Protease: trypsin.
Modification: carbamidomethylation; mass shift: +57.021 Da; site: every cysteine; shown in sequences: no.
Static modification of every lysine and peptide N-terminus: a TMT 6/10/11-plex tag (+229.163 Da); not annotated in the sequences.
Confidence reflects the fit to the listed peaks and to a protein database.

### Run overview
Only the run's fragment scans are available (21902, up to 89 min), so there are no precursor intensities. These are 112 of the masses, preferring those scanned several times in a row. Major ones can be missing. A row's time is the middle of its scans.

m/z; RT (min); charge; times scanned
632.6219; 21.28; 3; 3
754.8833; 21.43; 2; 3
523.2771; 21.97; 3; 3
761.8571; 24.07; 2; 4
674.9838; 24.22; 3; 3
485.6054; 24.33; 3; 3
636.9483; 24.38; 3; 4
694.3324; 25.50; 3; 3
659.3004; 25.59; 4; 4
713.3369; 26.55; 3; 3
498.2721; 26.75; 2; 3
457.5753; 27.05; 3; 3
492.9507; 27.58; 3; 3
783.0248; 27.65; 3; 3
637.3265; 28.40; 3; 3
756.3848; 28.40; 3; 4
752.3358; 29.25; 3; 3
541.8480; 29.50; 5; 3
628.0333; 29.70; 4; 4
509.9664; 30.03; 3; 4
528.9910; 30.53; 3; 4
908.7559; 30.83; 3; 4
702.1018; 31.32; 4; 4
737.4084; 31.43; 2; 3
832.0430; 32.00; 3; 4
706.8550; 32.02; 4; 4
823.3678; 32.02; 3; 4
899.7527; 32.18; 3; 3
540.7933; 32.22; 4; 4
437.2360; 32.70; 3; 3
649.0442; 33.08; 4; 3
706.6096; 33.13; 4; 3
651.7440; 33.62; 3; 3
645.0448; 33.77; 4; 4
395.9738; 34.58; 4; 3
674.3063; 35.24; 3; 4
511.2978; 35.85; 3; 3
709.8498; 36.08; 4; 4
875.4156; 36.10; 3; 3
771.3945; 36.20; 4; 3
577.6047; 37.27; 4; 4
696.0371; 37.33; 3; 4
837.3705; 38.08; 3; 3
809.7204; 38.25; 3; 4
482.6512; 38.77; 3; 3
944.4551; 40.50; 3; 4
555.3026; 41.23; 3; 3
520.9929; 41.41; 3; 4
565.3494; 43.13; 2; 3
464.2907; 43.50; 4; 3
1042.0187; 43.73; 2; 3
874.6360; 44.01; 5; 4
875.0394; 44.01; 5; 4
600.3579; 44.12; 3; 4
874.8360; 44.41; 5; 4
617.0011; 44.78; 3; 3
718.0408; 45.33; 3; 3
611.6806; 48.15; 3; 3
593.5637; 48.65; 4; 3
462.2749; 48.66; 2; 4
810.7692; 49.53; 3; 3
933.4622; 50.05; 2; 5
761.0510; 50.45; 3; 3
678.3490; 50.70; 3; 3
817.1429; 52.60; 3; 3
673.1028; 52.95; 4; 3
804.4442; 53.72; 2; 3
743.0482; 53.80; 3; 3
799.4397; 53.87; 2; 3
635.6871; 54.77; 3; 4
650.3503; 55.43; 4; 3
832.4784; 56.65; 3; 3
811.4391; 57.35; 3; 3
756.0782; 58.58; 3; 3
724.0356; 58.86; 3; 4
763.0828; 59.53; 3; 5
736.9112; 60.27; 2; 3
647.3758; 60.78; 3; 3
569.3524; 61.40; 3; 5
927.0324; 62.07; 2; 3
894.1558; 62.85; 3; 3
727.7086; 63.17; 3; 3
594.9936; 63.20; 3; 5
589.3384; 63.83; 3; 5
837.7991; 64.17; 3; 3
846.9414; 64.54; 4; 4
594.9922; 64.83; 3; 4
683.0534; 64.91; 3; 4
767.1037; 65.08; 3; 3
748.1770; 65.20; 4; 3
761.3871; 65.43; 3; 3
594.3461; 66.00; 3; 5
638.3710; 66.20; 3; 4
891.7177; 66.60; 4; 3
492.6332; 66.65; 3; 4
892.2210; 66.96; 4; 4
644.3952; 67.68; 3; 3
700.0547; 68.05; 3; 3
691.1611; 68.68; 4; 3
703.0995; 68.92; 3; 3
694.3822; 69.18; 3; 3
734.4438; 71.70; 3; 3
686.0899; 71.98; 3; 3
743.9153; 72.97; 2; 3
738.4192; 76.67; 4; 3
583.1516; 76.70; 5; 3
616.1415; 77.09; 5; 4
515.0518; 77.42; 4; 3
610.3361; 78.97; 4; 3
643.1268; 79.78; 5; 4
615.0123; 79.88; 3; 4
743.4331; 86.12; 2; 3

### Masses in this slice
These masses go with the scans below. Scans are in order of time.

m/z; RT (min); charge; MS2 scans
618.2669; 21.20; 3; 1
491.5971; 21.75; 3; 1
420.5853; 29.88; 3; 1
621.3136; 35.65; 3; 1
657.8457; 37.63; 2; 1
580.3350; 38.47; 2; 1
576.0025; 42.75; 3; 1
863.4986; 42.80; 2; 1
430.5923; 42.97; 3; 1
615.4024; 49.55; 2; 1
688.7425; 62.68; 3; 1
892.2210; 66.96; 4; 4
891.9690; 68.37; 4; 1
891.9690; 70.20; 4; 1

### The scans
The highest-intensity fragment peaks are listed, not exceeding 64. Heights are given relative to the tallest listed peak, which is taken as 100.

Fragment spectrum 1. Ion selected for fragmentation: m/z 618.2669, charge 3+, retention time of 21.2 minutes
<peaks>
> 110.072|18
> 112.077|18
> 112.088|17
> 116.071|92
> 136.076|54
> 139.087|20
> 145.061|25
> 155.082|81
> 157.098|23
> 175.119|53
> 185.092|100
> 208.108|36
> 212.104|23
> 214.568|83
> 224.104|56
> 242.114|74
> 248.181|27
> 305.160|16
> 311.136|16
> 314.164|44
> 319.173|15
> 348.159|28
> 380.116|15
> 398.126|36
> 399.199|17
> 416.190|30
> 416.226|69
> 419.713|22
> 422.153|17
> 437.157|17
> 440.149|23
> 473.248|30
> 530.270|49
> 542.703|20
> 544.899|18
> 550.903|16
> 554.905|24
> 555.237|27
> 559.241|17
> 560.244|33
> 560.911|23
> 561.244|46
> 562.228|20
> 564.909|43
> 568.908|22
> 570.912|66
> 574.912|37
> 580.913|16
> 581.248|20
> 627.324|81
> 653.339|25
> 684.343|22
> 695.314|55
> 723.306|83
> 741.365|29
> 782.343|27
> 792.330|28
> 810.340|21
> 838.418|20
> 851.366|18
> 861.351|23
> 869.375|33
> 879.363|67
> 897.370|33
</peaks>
Matched peaks: nothing assigned
Ranking: unassigned

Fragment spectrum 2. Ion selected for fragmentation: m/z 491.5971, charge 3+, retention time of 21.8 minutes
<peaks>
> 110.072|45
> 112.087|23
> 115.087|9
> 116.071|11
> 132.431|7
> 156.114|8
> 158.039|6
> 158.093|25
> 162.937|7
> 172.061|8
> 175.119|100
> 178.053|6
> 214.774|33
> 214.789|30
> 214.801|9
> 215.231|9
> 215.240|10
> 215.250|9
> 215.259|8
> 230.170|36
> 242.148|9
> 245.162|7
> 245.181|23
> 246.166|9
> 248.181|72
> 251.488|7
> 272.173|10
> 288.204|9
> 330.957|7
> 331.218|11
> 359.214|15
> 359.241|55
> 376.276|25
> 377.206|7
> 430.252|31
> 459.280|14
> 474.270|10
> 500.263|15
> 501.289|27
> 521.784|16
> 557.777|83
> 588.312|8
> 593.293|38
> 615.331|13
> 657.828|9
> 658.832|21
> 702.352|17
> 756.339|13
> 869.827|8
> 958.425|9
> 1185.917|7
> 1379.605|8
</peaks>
Matched peaks: 175.119 (y_1); 288.204 (y_2); 359.241 (y_3); 474.270 (y_4); 588.312 (y_5); 702.352 (y_6); 359.214 (b_1); 430.252 (b_2); 501.289 (b_3); 615.331 (b_4); 500.263 (b_7²⁺); 557.777 (b_8²⁺); 593.293 (b_9²⁺); 158.093 (y_1-NH3); 331.218 (a_1); 112.087 (immonium R-NH3); 230.170 (cleaved tag)
Ranking: {"EAANRNNDALR": "99%"}

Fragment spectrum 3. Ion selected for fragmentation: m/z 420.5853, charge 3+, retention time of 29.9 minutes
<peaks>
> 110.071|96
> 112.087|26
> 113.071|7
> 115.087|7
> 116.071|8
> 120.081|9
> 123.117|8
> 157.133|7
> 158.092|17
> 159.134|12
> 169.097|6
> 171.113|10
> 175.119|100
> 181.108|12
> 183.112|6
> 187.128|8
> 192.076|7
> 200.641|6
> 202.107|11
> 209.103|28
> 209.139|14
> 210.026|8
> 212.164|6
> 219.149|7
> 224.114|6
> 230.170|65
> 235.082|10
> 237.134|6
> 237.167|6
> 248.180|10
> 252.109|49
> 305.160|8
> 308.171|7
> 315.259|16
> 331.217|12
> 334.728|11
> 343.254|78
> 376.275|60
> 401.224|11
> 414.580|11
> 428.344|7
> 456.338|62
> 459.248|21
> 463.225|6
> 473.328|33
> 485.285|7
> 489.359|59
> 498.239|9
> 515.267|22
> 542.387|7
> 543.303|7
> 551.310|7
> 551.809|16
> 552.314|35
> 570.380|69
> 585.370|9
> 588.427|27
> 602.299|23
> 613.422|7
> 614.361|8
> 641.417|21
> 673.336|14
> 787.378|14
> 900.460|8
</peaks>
Matched peaks: 175.119 (y_1); 331.217 (y_2); 459.248 (y_8²⁺); 343.254 (b_1); 456.338 (b_2); 570.380 (b_3); 641.417 (b_4); 158.092 (y_1-NH3); 401.224 (y_3-NH3); 515.267 (y_4-NH3); 602.299 (y_5-NH3); 673.336 (y_6-NH3); 787.378 (y_7-NH3); 900.460 (y_8-NH3); 315.259 (a_1); 428.344 (a_2); 542.387 (a_3); 613.422 (a_4); 414.580 (precursor-H2O³⁺); 112.087 (immonium R-NH3); 230.170 (cleaved tag)
Ranking: {"LLNASNSRR": "99%"}

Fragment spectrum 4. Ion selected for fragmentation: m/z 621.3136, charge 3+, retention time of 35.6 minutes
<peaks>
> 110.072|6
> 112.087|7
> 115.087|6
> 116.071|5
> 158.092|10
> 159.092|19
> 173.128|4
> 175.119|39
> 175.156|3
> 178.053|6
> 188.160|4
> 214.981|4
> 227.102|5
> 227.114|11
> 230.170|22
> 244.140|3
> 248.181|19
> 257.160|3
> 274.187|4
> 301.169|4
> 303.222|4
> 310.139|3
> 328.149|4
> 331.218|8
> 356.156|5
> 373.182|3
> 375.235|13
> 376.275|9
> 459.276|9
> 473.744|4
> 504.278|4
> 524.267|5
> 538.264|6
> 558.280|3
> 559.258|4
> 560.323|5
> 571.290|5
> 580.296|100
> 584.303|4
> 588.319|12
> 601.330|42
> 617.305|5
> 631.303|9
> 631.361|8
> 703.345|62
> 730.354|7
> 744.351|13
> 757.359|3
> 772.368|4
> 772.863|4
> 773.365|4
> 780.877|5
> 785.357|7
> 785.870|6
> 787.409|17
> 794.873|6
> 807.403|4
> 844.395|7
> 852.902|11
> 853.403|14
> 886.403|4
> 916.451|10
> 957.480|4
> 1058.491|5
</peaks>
Matched peaks: 175.119 (y_1); 274.187 (y_2); 375.235 (y_3); 504.278 (y_4); 601.330 (y_5); 301.169 (y_5²⁺); 787.409 (y_6); 916.451 (y_7); 580.296 (y_9²⁺); 331.218 (b_1); 459.276 (b_2); 588.319 (b_3); 703.345 (b_4); 473.744 (b_6²⁺); 538.264 (b_7²⁺); 631.303 (b_8²⁺); 744.351 (b_10²⁺); 794.873 (b_11²⁺); 158.092 (y_1-NH3); 257.160 (y_2-NH3); 584.303 (y_5-NH3); 757.359 (y_12-H2O²⁺); 571.290 (b_3-NH3); 772.368 (b_5-H2O); 1058.491 (b_7-NH3); 785.870 (b_11-H2O²⁺); 303.222 (a_1); 560.323 (a_3); 227.102 (int. PE); 244.140 (int. SR); 310.139 (int. PET-H2O); 328.149 (int. PET); 373.182 (int. SRE); 559.258 (int. SREW); 112.087 (immonium R-NH3); 159.092 (immonium W); 230.170 (cleaved tag)
Ranking: {"TQEDSREWPETVR": "99%"}

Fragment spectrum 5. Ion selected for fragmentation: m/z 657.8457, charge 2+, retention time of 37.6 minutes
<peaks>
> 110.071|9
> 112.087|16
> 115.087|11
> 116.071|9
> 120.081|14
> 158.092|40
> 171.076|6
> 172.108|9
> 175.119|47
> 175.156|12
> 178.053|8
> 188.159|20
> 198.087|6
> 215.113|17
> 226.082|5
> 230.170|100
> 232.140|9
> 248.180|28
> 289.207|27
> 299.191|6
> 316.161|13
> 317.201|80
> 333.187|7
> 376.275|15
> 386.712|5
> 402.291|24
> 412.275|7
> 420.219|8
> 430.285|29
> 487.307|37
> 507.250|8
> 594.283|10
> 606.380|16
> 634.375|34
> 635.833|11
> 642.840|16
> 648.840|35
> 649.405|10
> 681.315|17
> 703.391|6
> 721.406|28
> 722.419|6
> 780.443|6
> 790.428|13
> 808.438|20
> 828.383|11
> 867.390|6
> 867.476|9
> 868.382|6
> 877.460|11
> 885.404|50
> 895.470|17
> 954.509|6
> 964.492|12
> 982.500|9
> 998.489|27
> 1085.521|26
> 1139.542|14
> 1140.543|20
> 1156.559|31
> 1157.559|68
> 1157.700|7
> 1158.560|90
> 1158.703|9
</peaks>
Matched peaks: 175.119 (y_1); 232.140 (y_2); 333.187 (y_3); 420.219 (y_4); 507.250 (y_5); 594.283 (y_6); 681.315 (y_7); 828.383 (y_8); 885.404 (y_9); 998.489 (y_10); 317.201 (b_1); 430.285 (b_2); 487.307 (b_3); 634.375 (b_4); 721.406 (b_5); 808.438 (b_6); 895.470 (b_7); 982.500 (b_8); 158.092 (y_1-NH3); 215.113 (y_2-NH3); 316.161 (y_3-NH3); 867.390 (y_9-H2O); 868.382 (y_9-NH3); 412.275 (b_2-H2O); 703.391 (b_5-H2O); 790.428 (b_6-H2O); 877.460 (b_7-H2O); 964.492 (b_8-H2O); 289.207 (a_1); 402.291 (a_2); 606.380 (a_4); 780.443 (a_6); 867.476 (a_7); 954.509 (a_8); 648.840 (precursor-H2O²⁺); 112.087 (immonium R-NH3); 120.081 (immonium F); 230.170 (cleaved tag)
Ranking: {"SIGFSSSSTGR": "99%"}

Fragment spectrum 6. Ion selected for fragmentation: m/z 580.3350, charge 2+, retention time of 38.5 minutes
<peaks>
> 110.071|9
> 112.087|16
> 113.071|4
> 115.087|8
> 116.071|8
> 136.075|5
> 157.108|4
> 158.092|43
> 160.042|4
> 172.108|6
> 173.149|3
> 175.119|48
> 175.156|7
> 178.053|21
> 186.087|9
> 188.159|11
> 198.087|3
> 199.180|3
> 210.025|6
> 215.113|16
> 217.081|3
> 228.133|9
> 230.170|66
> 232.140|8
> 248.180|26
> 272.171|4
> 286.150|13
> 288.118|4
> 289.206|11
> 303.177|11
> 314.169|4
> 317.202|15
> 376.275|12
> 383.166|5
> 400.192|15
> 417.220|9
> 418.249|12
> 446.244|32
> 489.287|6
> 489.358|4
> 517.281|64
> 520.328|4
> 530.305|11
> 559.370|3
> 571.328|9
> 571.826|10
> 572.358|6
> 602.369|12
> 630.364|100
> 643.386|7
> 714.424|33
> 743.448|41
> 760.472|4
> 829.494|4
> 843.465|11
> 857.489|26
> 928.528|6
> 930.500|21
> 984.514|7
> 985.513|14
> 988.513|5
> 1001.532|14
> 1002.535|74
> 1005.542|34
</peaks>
Matched peaks: 175.119 (y_1); 232.140 (y_2); 303.177 (y_3); 417.220 (y_4); 530.305 (y_5); 643.386 (y_6); 714.424 (y_7); 843.465 (y_8); 317.202 (b_1); 446.244 (b_2); 517.281 (b_3); 630.364 (b_4); 743.448 (b_5); 857.489 (b_6); 928.528 (b_7); 157.108 (y_1-H2O); 158.092 (y_1-NH3); 215.113 (y_2-NH3); 286.150 (y_3-NH3); 400.192 (y_4-NH3); 289.206 (a_1); 418.249 (a_2); 489.287 (a_3); 602.369 (a_4); 829.494 (a_6); 571.328 (precursor-H2O²⁺); 571.826 (precursor-NH3²⁺); 186.087 (int. NA); 228.133 (int. LN); 314.169 (int. EAL); 112.087 (immonium R-NH3); 230.170 (cleaved tag)
Ranking: {"SEALLNAGR": "99%"}

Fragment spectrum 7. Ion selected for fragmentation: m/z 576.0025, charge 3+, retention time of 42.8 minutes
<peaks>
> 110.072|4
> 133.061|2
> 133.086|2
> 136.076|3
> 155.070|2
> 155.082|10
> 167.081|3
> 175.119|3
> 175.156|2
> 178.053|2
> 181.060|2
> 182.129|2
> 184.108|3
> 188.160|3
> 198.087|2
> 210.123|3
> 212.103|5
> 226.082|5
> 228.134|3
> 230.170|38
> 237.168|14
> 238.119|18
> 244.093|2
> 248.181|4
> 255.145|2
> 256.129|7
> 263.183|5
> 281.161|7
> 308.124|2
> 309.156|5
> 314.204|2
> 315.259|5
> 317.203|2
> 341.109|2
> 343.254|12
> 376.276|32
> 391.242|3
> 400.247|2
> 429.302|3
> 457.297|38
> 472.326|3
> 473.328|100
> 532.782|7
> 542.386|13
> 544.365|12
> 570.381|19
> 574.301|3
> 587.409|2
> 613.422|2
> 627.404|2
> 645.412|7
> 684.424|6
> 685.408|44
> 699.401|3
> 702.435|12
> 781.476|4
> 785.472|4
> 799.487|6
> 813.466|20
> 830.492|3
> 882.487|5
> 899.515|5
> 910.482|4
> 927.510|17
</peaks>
Matched peaks: 376.276 (y_1); 473.328 (y_2); 237.168 (y_2²⁺); 544.365 (y_3); 645.412 (y_4); 702.435 (y_5); 799.487 (y_6); 400.247 (y_6²⁺); 343.254 (b_1); 457.297 (b_2); 570.381 (b_3); 685.408 (b_4); 813.466 (b_5); 927.510 (b_6); 627.404 (y_4-H2O); 314.204 (y_4-H2O²⁺); 684.424 (y_5-H2O); 781.476 (y_6-H2O); 391.242 (y_6-H2O²⁺); 910.482 (b_6-NH3); 315.259 (a_1); 429.302 (a_2); 542.386 (a_3); 785.472 (a_5); 899.515 (a_6); 155.082 (int. PG); 184.108 (int. NP-CO); 212.103 (int. NP); 228.134 (int. NI); 238.119 (int. PGT-H2O); 244.093 (int. DQ); 256.129 (int. PGT); 230.170 (cleaved tag)
Ranking: {"LNIDQNPGTAPK": "99%"}

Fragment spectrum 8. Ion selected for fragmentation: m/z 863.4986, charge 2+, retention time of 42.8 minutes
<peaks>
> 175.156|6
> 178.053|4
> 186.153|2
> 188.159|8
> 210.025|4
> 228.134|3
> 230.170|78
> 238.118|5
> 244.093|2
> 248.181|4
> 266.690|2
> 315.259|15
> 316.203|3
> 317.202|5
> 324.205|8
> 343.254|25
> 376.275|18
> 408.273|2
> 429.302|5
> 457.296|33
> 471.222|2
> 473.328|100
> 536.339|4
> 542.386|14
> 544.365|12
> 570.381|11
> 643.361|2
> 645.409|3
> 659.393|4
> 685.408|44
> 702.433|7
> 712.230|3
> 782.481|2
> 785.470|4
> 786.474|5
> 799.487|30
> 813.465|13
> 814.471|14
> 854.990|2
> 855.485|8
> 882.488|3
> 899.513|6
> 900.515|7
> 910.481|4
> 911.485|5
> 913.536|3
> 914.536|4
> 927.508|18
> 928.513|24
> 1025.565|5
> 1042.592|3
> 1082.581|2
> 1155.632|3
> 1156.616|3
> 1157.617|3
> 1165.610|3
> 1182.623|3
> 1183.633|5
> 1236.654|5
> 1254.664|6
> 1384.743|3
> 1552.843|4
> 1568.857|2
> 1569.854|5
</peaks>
The same neutral mass as scan 7, at another charge and at about the same time. Shared peaks include scan 7's b_5, b_6, y_1, y_2, y_3, y_4, y_5 and y_6.
Matched peaks: 376.275 (y_1); 473.328 (y_2); 544.365 (y_3); 645.409 (y_4); 702.433 (y_5); 799.487 (y_6); 913.536 (y_7); 1156.616 (y_9); 343.254 (b_1); 457.296 (b_2); 570.381 (b_3); 685.408 (b_4); 813.465 (b_5); 927.508 (b_6); 1182.623 (b_9); 910.481 (b_6-NH3); 1165.610 (b_9-NH3); 315.259 (a_1); 429.302 (a_2); 542.386 (a_3); 785.470 (a_5); 899.513 (a_6); 854.990 (precursor-NH3²⁺); 228.134 (int. NI); 244.093 (int. DQ); 471.222 (int. NIDQ); 230.170 (cleaved tag); 814.471 (b_5 M+1); 900.515 (a_6 M+1); 1157.617 (y_9 M+1)
Ranking: {"LNIDQNPGTAPK": "99%"}

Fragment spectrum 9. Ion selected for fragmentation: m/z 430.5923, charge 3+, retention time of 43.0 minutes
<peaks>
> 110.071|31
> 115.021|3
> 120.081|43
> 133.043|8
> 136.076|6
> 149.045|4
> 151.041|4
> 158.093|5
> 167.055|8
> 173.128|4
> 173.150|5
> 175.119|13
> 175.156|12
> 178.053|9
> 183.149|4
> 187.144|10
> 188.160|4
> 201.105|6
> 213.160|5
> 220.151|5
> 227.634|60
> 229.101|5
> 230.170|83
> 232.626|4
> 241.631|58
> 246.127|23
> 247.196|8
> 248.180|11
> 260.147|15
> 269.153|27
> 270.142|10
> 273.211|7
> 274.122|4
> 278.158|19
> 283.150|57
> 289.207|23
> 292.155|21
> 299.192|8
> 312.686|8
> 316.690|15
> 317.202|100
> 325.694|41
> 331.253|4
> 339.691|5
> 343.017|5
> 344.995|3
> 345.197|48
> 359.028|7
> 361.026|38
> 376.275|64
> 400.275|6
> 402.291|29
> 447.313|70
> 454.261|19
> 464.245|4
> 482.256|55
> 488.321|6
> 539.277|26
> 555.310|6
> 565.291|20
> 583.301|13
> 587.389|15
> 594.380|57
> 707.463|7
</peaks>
Matched peaks: 376.275 (y_1); 447.313 (y_2); 594.380 (y_3); 707.463 (y_4); 345.197 (b_1); 482.256 (b_2); 241.631 (b_2²⁺); 583.301 (b_3); 292.155 (b_3²⁺); 464.245 (b_2-H2O); 232.626 (b_2-H2O²⁺); 565.291 (b_3-H2O); 283.150 (b_3-H2O²⁺); 339.691 (b_4-H2O²⁺); 317.202 (a_1); 454.261 (a_2); 555.310 (a_3); 110.071 (immonium H); 120.081 (immonium F); 230.170 (cleaved tag)
Ranking: {"DHTLFAK": "99%"}

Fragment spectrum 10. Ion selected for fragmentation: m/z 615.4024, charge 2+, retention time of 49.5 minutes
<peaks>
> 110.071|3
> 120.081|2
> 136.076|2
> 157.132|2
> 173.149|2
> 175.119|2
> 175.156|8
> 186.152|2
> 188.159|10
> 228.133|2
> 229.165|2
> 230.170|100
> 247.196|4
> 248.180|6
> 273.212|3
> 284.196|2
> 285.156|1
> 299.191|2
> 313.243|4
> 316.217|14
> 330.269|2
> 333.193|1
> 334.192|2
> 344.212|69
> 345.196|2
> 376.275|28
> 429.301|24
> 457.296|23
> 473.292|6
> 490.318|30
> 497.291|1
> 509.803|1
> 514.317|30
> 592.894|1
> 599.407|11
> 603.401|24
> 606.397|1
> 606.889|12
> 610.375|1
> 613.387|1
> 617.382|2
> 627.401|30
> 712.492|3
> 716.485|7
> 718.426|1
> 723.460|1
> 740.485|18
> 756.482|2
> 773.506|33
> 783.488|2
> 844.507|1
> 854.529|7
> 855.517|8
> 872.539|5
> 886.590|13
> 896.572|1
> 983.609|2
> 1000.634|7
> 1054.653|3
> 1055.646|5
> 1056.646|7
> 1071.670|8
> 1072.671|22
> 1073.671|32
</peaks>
Matched peaks: 376.275 (y_1); 490.318 (y_2); 603.401 (y_3); 716.485 (y_4); 773.506 (y_5); 886.590 (y_6); 344.212 (b_1); 457.296 (b_2); 514.317 (b_3); 627.401 (b_4); 740.485 (b_5); 854.529 (b_6); 473.292 (y_2-NH3); 756.482 (y_5-NH3); 497.291 (b_3-NH3); 610.375 (b_4-NH3); 723.460 (b_5-NH3); 316.217 (a_1); 429.301 (a_2); 599.407 (a_4); 712.492 (a_5); 606.397 (precursor-H2O²⁺); 606.889 (precursor-NH3²⁺); 228.133 (int. LN); 284.196 (int. IGL); 230.170 (cleaved tag)
Ranking: {"NIGLLNK": "99%"}

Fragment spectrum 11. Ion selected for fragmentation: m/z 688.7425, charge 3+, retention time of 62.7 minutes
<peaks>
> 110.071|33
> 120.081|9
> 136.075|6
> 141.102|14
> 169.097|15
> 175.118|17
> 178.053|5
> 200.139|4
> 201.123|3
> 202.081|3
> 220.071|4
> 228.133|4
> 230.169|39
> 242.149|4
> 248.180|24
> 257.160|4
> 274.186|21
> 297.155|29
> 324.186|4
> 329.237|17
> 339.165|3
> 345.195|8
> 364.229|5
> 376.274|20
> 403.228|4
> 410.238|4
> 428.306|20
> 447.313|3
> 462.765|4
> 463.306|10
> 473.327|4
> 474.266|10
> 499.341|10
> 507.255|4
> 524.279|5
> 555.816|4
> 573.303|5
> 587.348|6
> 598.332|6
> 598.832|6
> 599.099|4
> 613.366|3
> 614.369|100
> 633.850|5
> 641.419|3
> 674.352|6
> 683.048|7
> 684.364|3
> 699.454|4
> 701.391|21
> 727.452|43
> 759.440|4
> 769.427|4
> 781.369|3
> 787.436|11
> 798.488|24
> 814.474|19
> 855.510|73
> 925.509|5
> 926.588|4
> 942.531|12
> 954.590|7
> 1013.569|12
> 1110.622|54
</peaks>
Matched peaks: 175.118 (y_1); 274.186 (y_2); 403.228 (y_3); 474.266 (y_4); 587.348 (y_5); 701.391 (y_6); 814.474 (y_7); 942.531 (y_8); 1013.569 (y_9); 1110.622 (y_10); 555.816 (y_10²⁺); 329.237 (b_1); 428.306 (b_2); 499.341 (b_3); 614.369 (b_4); 727.452 (b_5); 798.488 (b_6); 855.510 (b_7); 257.160 (y_2-NH3); 684.364 (y_6-NH3); 925.509 (y_8-NH3); 462.765 (y_8-H2O²⁺); 699.454 (a_5); 141.102 (int. PA-CO); 169.097 (int. PA); 200.139 (int. IN-CO); 228.133 (int. IN); 242.149 (int. QI); 297.155 (int. PAQ); 410.238 (int. PAQI); 524.279 (int. PAQIN); 230.169 (cleaved tag)
Ranking: {"VVADIAGVPAQINIAEVR": "90%"}

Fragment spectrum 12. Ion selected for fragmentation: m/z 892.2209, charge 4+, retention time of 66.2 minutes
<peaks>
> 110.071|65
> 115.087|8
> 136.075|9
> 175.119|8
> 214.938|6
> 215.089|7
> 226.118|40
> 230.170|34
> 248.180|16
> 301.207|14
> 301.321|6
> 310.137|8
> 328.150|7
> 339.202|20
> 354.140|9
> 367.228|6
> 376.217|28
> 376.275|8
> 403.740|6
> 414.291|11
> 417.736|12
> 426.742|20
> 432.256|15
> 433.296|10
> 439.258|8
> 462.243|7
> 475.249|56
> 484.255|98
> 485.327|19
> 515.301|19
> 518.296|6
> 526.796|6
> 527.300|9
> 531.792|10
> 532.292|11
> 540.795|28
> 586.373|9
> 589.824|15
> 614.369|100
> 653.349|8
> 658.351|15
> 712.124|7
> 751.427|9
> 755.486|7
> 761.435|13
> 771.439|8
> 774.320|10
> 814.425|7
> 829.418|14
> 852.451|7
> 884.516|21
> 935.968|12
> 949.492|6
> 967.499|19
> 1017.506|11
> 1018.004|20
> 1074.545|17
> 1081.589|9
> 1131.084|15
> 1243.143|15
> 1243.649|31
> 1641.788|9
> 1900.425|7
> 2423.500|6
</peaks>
Matched peaks: 175.119 (y_1); 432.256 (y_4); 658.351 (y_6); 771.439 (y_7); 884.516 (y_8); 829.418 (y_15²⁺); 935.968 (y_17²⁺); 1017.506 (y_18²⁺); 1243.143 (y_22²⁺); 301.207 (b_1); 414.291 (b_2); 485.327 (b_3); 614.369 (b_4); 751.427 (b_5); 376.217 (b_5²⁺); 426.742 (b_6²⁺); 967.499 (b_7); 484.255 (b_7²⁺); 540.795 (b_8²⁺); 653.349 (b_10²⁺); 417.736 (b_6-H2O²⁺); 949.492 (b_7-H2O); 475.249 (b_7-H2O²⁺); 531.792 (b_8-H2O²⁺); 586.373 (a_4); 226.118 (int. PQ); 310.137 (int. PET-H2O); 328.150 (int. PET); 339.202 (int. LPQ); 354.140 (int. HTD); 518.296 (int. QILY); 110.071 (immonium H); 136.075 (immonium Y); 230.170 (cleaved tag); 532.292 (b_8-H2O²⁺ M+1); 1018.004 (y_18²⁺ M+1); 1243.649 (y_22²⁺ M+1)
Ranking: {"AIAEHTDLPQILYNVPSRTGCDLLPETVGR via the M+1 peak": "55%", "AIAEHTDLPQILYN[Deamidated]VPSRTGCDLLPETVGR": "25%"}
The extra dalton could be deamidation or an isotope peak.

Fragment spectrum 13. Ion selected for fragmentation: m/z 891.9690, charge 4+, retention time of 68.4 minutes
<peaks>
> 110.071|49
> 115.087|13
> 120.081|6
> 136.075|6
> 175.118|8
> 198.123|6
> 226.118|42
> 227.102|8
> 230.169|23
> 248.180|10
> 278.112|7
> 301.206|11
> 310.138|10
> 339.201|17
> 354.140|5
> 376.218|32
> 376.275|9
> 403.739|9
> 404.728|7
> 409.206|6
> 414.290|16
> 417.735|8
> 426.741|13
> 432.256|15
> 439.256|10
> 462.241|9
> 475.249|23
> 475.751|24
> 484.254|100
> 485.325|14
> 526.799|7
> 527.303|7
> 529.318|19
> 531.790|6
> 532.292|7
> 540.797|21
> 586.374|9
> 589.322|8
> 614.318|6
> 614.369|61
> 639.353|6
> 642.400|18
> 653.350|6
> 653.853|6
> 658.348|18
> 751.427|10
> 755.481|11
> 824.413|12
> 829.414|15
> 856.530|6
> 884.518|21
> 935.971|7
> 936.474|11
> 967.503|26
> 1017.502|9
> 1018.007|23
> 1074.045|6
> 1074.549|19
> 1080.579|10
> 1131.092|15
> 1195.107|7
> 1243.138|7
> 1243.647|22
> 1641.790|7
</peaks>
Matched peaks: 175.118 (y_1); 432.256 (y_4); 658.348 (y_6); 884.518 (y_8); 829.414 (y_15²⁺); 935.971 (y_17²⁺); 1017.502 (y_18²⁺); 1074.045 (y_19²⁺); 1243.138 (y_22²⁺); 301.206 (b_1); 414.290 (b_2); 485.325 (b_3); 614.369 (b_4); 751.427 (b_5); 376.218 (b_5²⁺); 426.741 (b_6²⁺); 967.503 (b_7); 484.254 (b_7²⁺); 1080.579 (b_8); 540.797 (b_8²⁺); 589.322 (b_9²⁺); 653.350 (b_10²⁺); 417.735 (b_6-H2O²⁺); 475.249 (b_7-H2O²⁺); 531.790 (b_8-H2O²⁺); 586.374 (a_4); 198.123 (int. PQ-CO); 226.118 (int. PQ); 227.102 (int. PE); 278.112 (int. YN); 339.201 (int. LPQ); 354.140 (int. HTD); 439.256 (int. DLLP); 110.071 (immonium H); 136.075 (immonium Y); 230.169 (cleaved tag); 475.751 (b_7-H2O²⁺ M+1); 532.292 (b_8-H2O²⁺ M+1); 653.853 (b_10²⁺ M+1); 936.474 (y_17²⁺ M+1)
Ranking: {"AIAEHTDLPQILYNVPSRTGCDLLPETVGR": "99%"}

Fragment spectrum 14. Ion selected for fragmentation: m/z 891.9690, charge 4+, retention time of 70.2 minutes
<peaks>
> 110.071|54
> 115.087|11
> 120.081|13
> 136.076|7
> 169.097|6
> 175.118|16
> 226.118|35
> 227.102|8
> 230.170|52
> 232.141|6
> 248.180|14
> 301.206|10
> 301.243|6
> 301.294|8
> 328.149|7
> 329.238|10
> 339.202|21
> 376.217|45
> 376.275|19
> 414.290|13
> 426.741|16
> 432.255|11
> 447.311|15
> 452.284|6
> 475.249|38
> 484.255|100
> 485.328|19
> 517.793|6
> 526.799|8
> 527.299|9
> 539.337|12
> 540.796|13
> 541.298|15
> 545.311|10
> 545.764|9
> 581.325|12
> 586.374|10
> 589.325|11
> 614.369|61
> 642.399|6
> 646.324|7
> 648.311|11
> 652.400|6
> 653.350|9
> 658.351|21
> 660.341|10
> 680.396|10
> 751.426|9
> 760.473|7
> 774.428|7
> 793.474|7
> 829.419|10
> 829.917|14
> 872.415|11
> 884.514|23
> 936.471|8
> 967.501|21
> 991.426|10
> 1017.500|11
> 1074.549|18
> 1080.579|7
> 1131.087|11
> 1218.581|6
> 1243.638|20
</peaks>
The same precursor as scan 13, but 2 min later. Recurring here: scan 13's b_9²⁺, b_10²⁺, y_1, y_4, y_6, y_8, y_15²⁺ and y_18²⁺.
Matched peaks: 175.118 (y_1); 232.141 (y_2); 432.255 (y_4); 658.351 (y_6); 884.514 (y_8); 829.419 (y_15²⁺); 1017.500 (y_18²⁺); 301.206 (b_1); 414.290 (b_2); 485.328 (b_3); 614.369 (b_4); 751.426 (b_5); 376.217 (b_5²⁺); 426.741 (b_6²⁺); 967.501 (b_7); 484.255 (b_7²⁺); 1080.579 (b_8); 540.796 (b_8²⁺); 589.325 (b_9²⁺); 653.350 (b_10²⁺); 475.249 (b_7-H2O²⁺); 586.374 (a_4); 226.118 (int. PQ); 227.102 (int. PE); 328.149 (int. PET); 339.202 (int. LPQ); 452.284 (int. LPQI); 110.071 (immonium H); 136.076 (immonium Y); 230.170 (cleaved tag); 541.298 (b_8²⁺ M+1); 829.917 (y_15²⁺ M+1)
Ranking: {"AIAEHTDLPQILYNVPSRTGCDLLPETVGR": "99%"}

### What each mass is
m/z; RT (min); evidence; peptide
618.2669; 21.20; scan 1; unknown
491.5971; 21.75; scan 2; EAANRNNDALR
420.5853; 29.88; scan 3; LLNASNSRR
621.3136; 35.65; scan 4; TQEDSREWPETVR
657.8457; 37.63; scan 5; SIGFSSSSTGR
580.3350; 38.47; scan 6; SEALLNAGR
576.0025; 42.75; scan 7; LNIDQNPGTAPK
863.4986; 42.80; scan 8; LNIDQNPGTAPK
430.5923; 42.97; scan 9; DHTLFAK
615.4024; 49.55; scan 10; NIGLLNK
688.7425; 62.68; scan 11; VVADIAGVPAQINIAEVR
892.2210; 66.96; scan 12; AIAEHTDLPQILYNVPSRTGCDLLPETVGR via the M+1 peak (uncertain)
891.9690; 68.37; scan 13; AIAEHTDLPQILYNVPSRTGCDLLPETVGR
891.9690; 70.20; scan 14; AIAEHTDLPQILYNVPSRTGCDLLPETVGR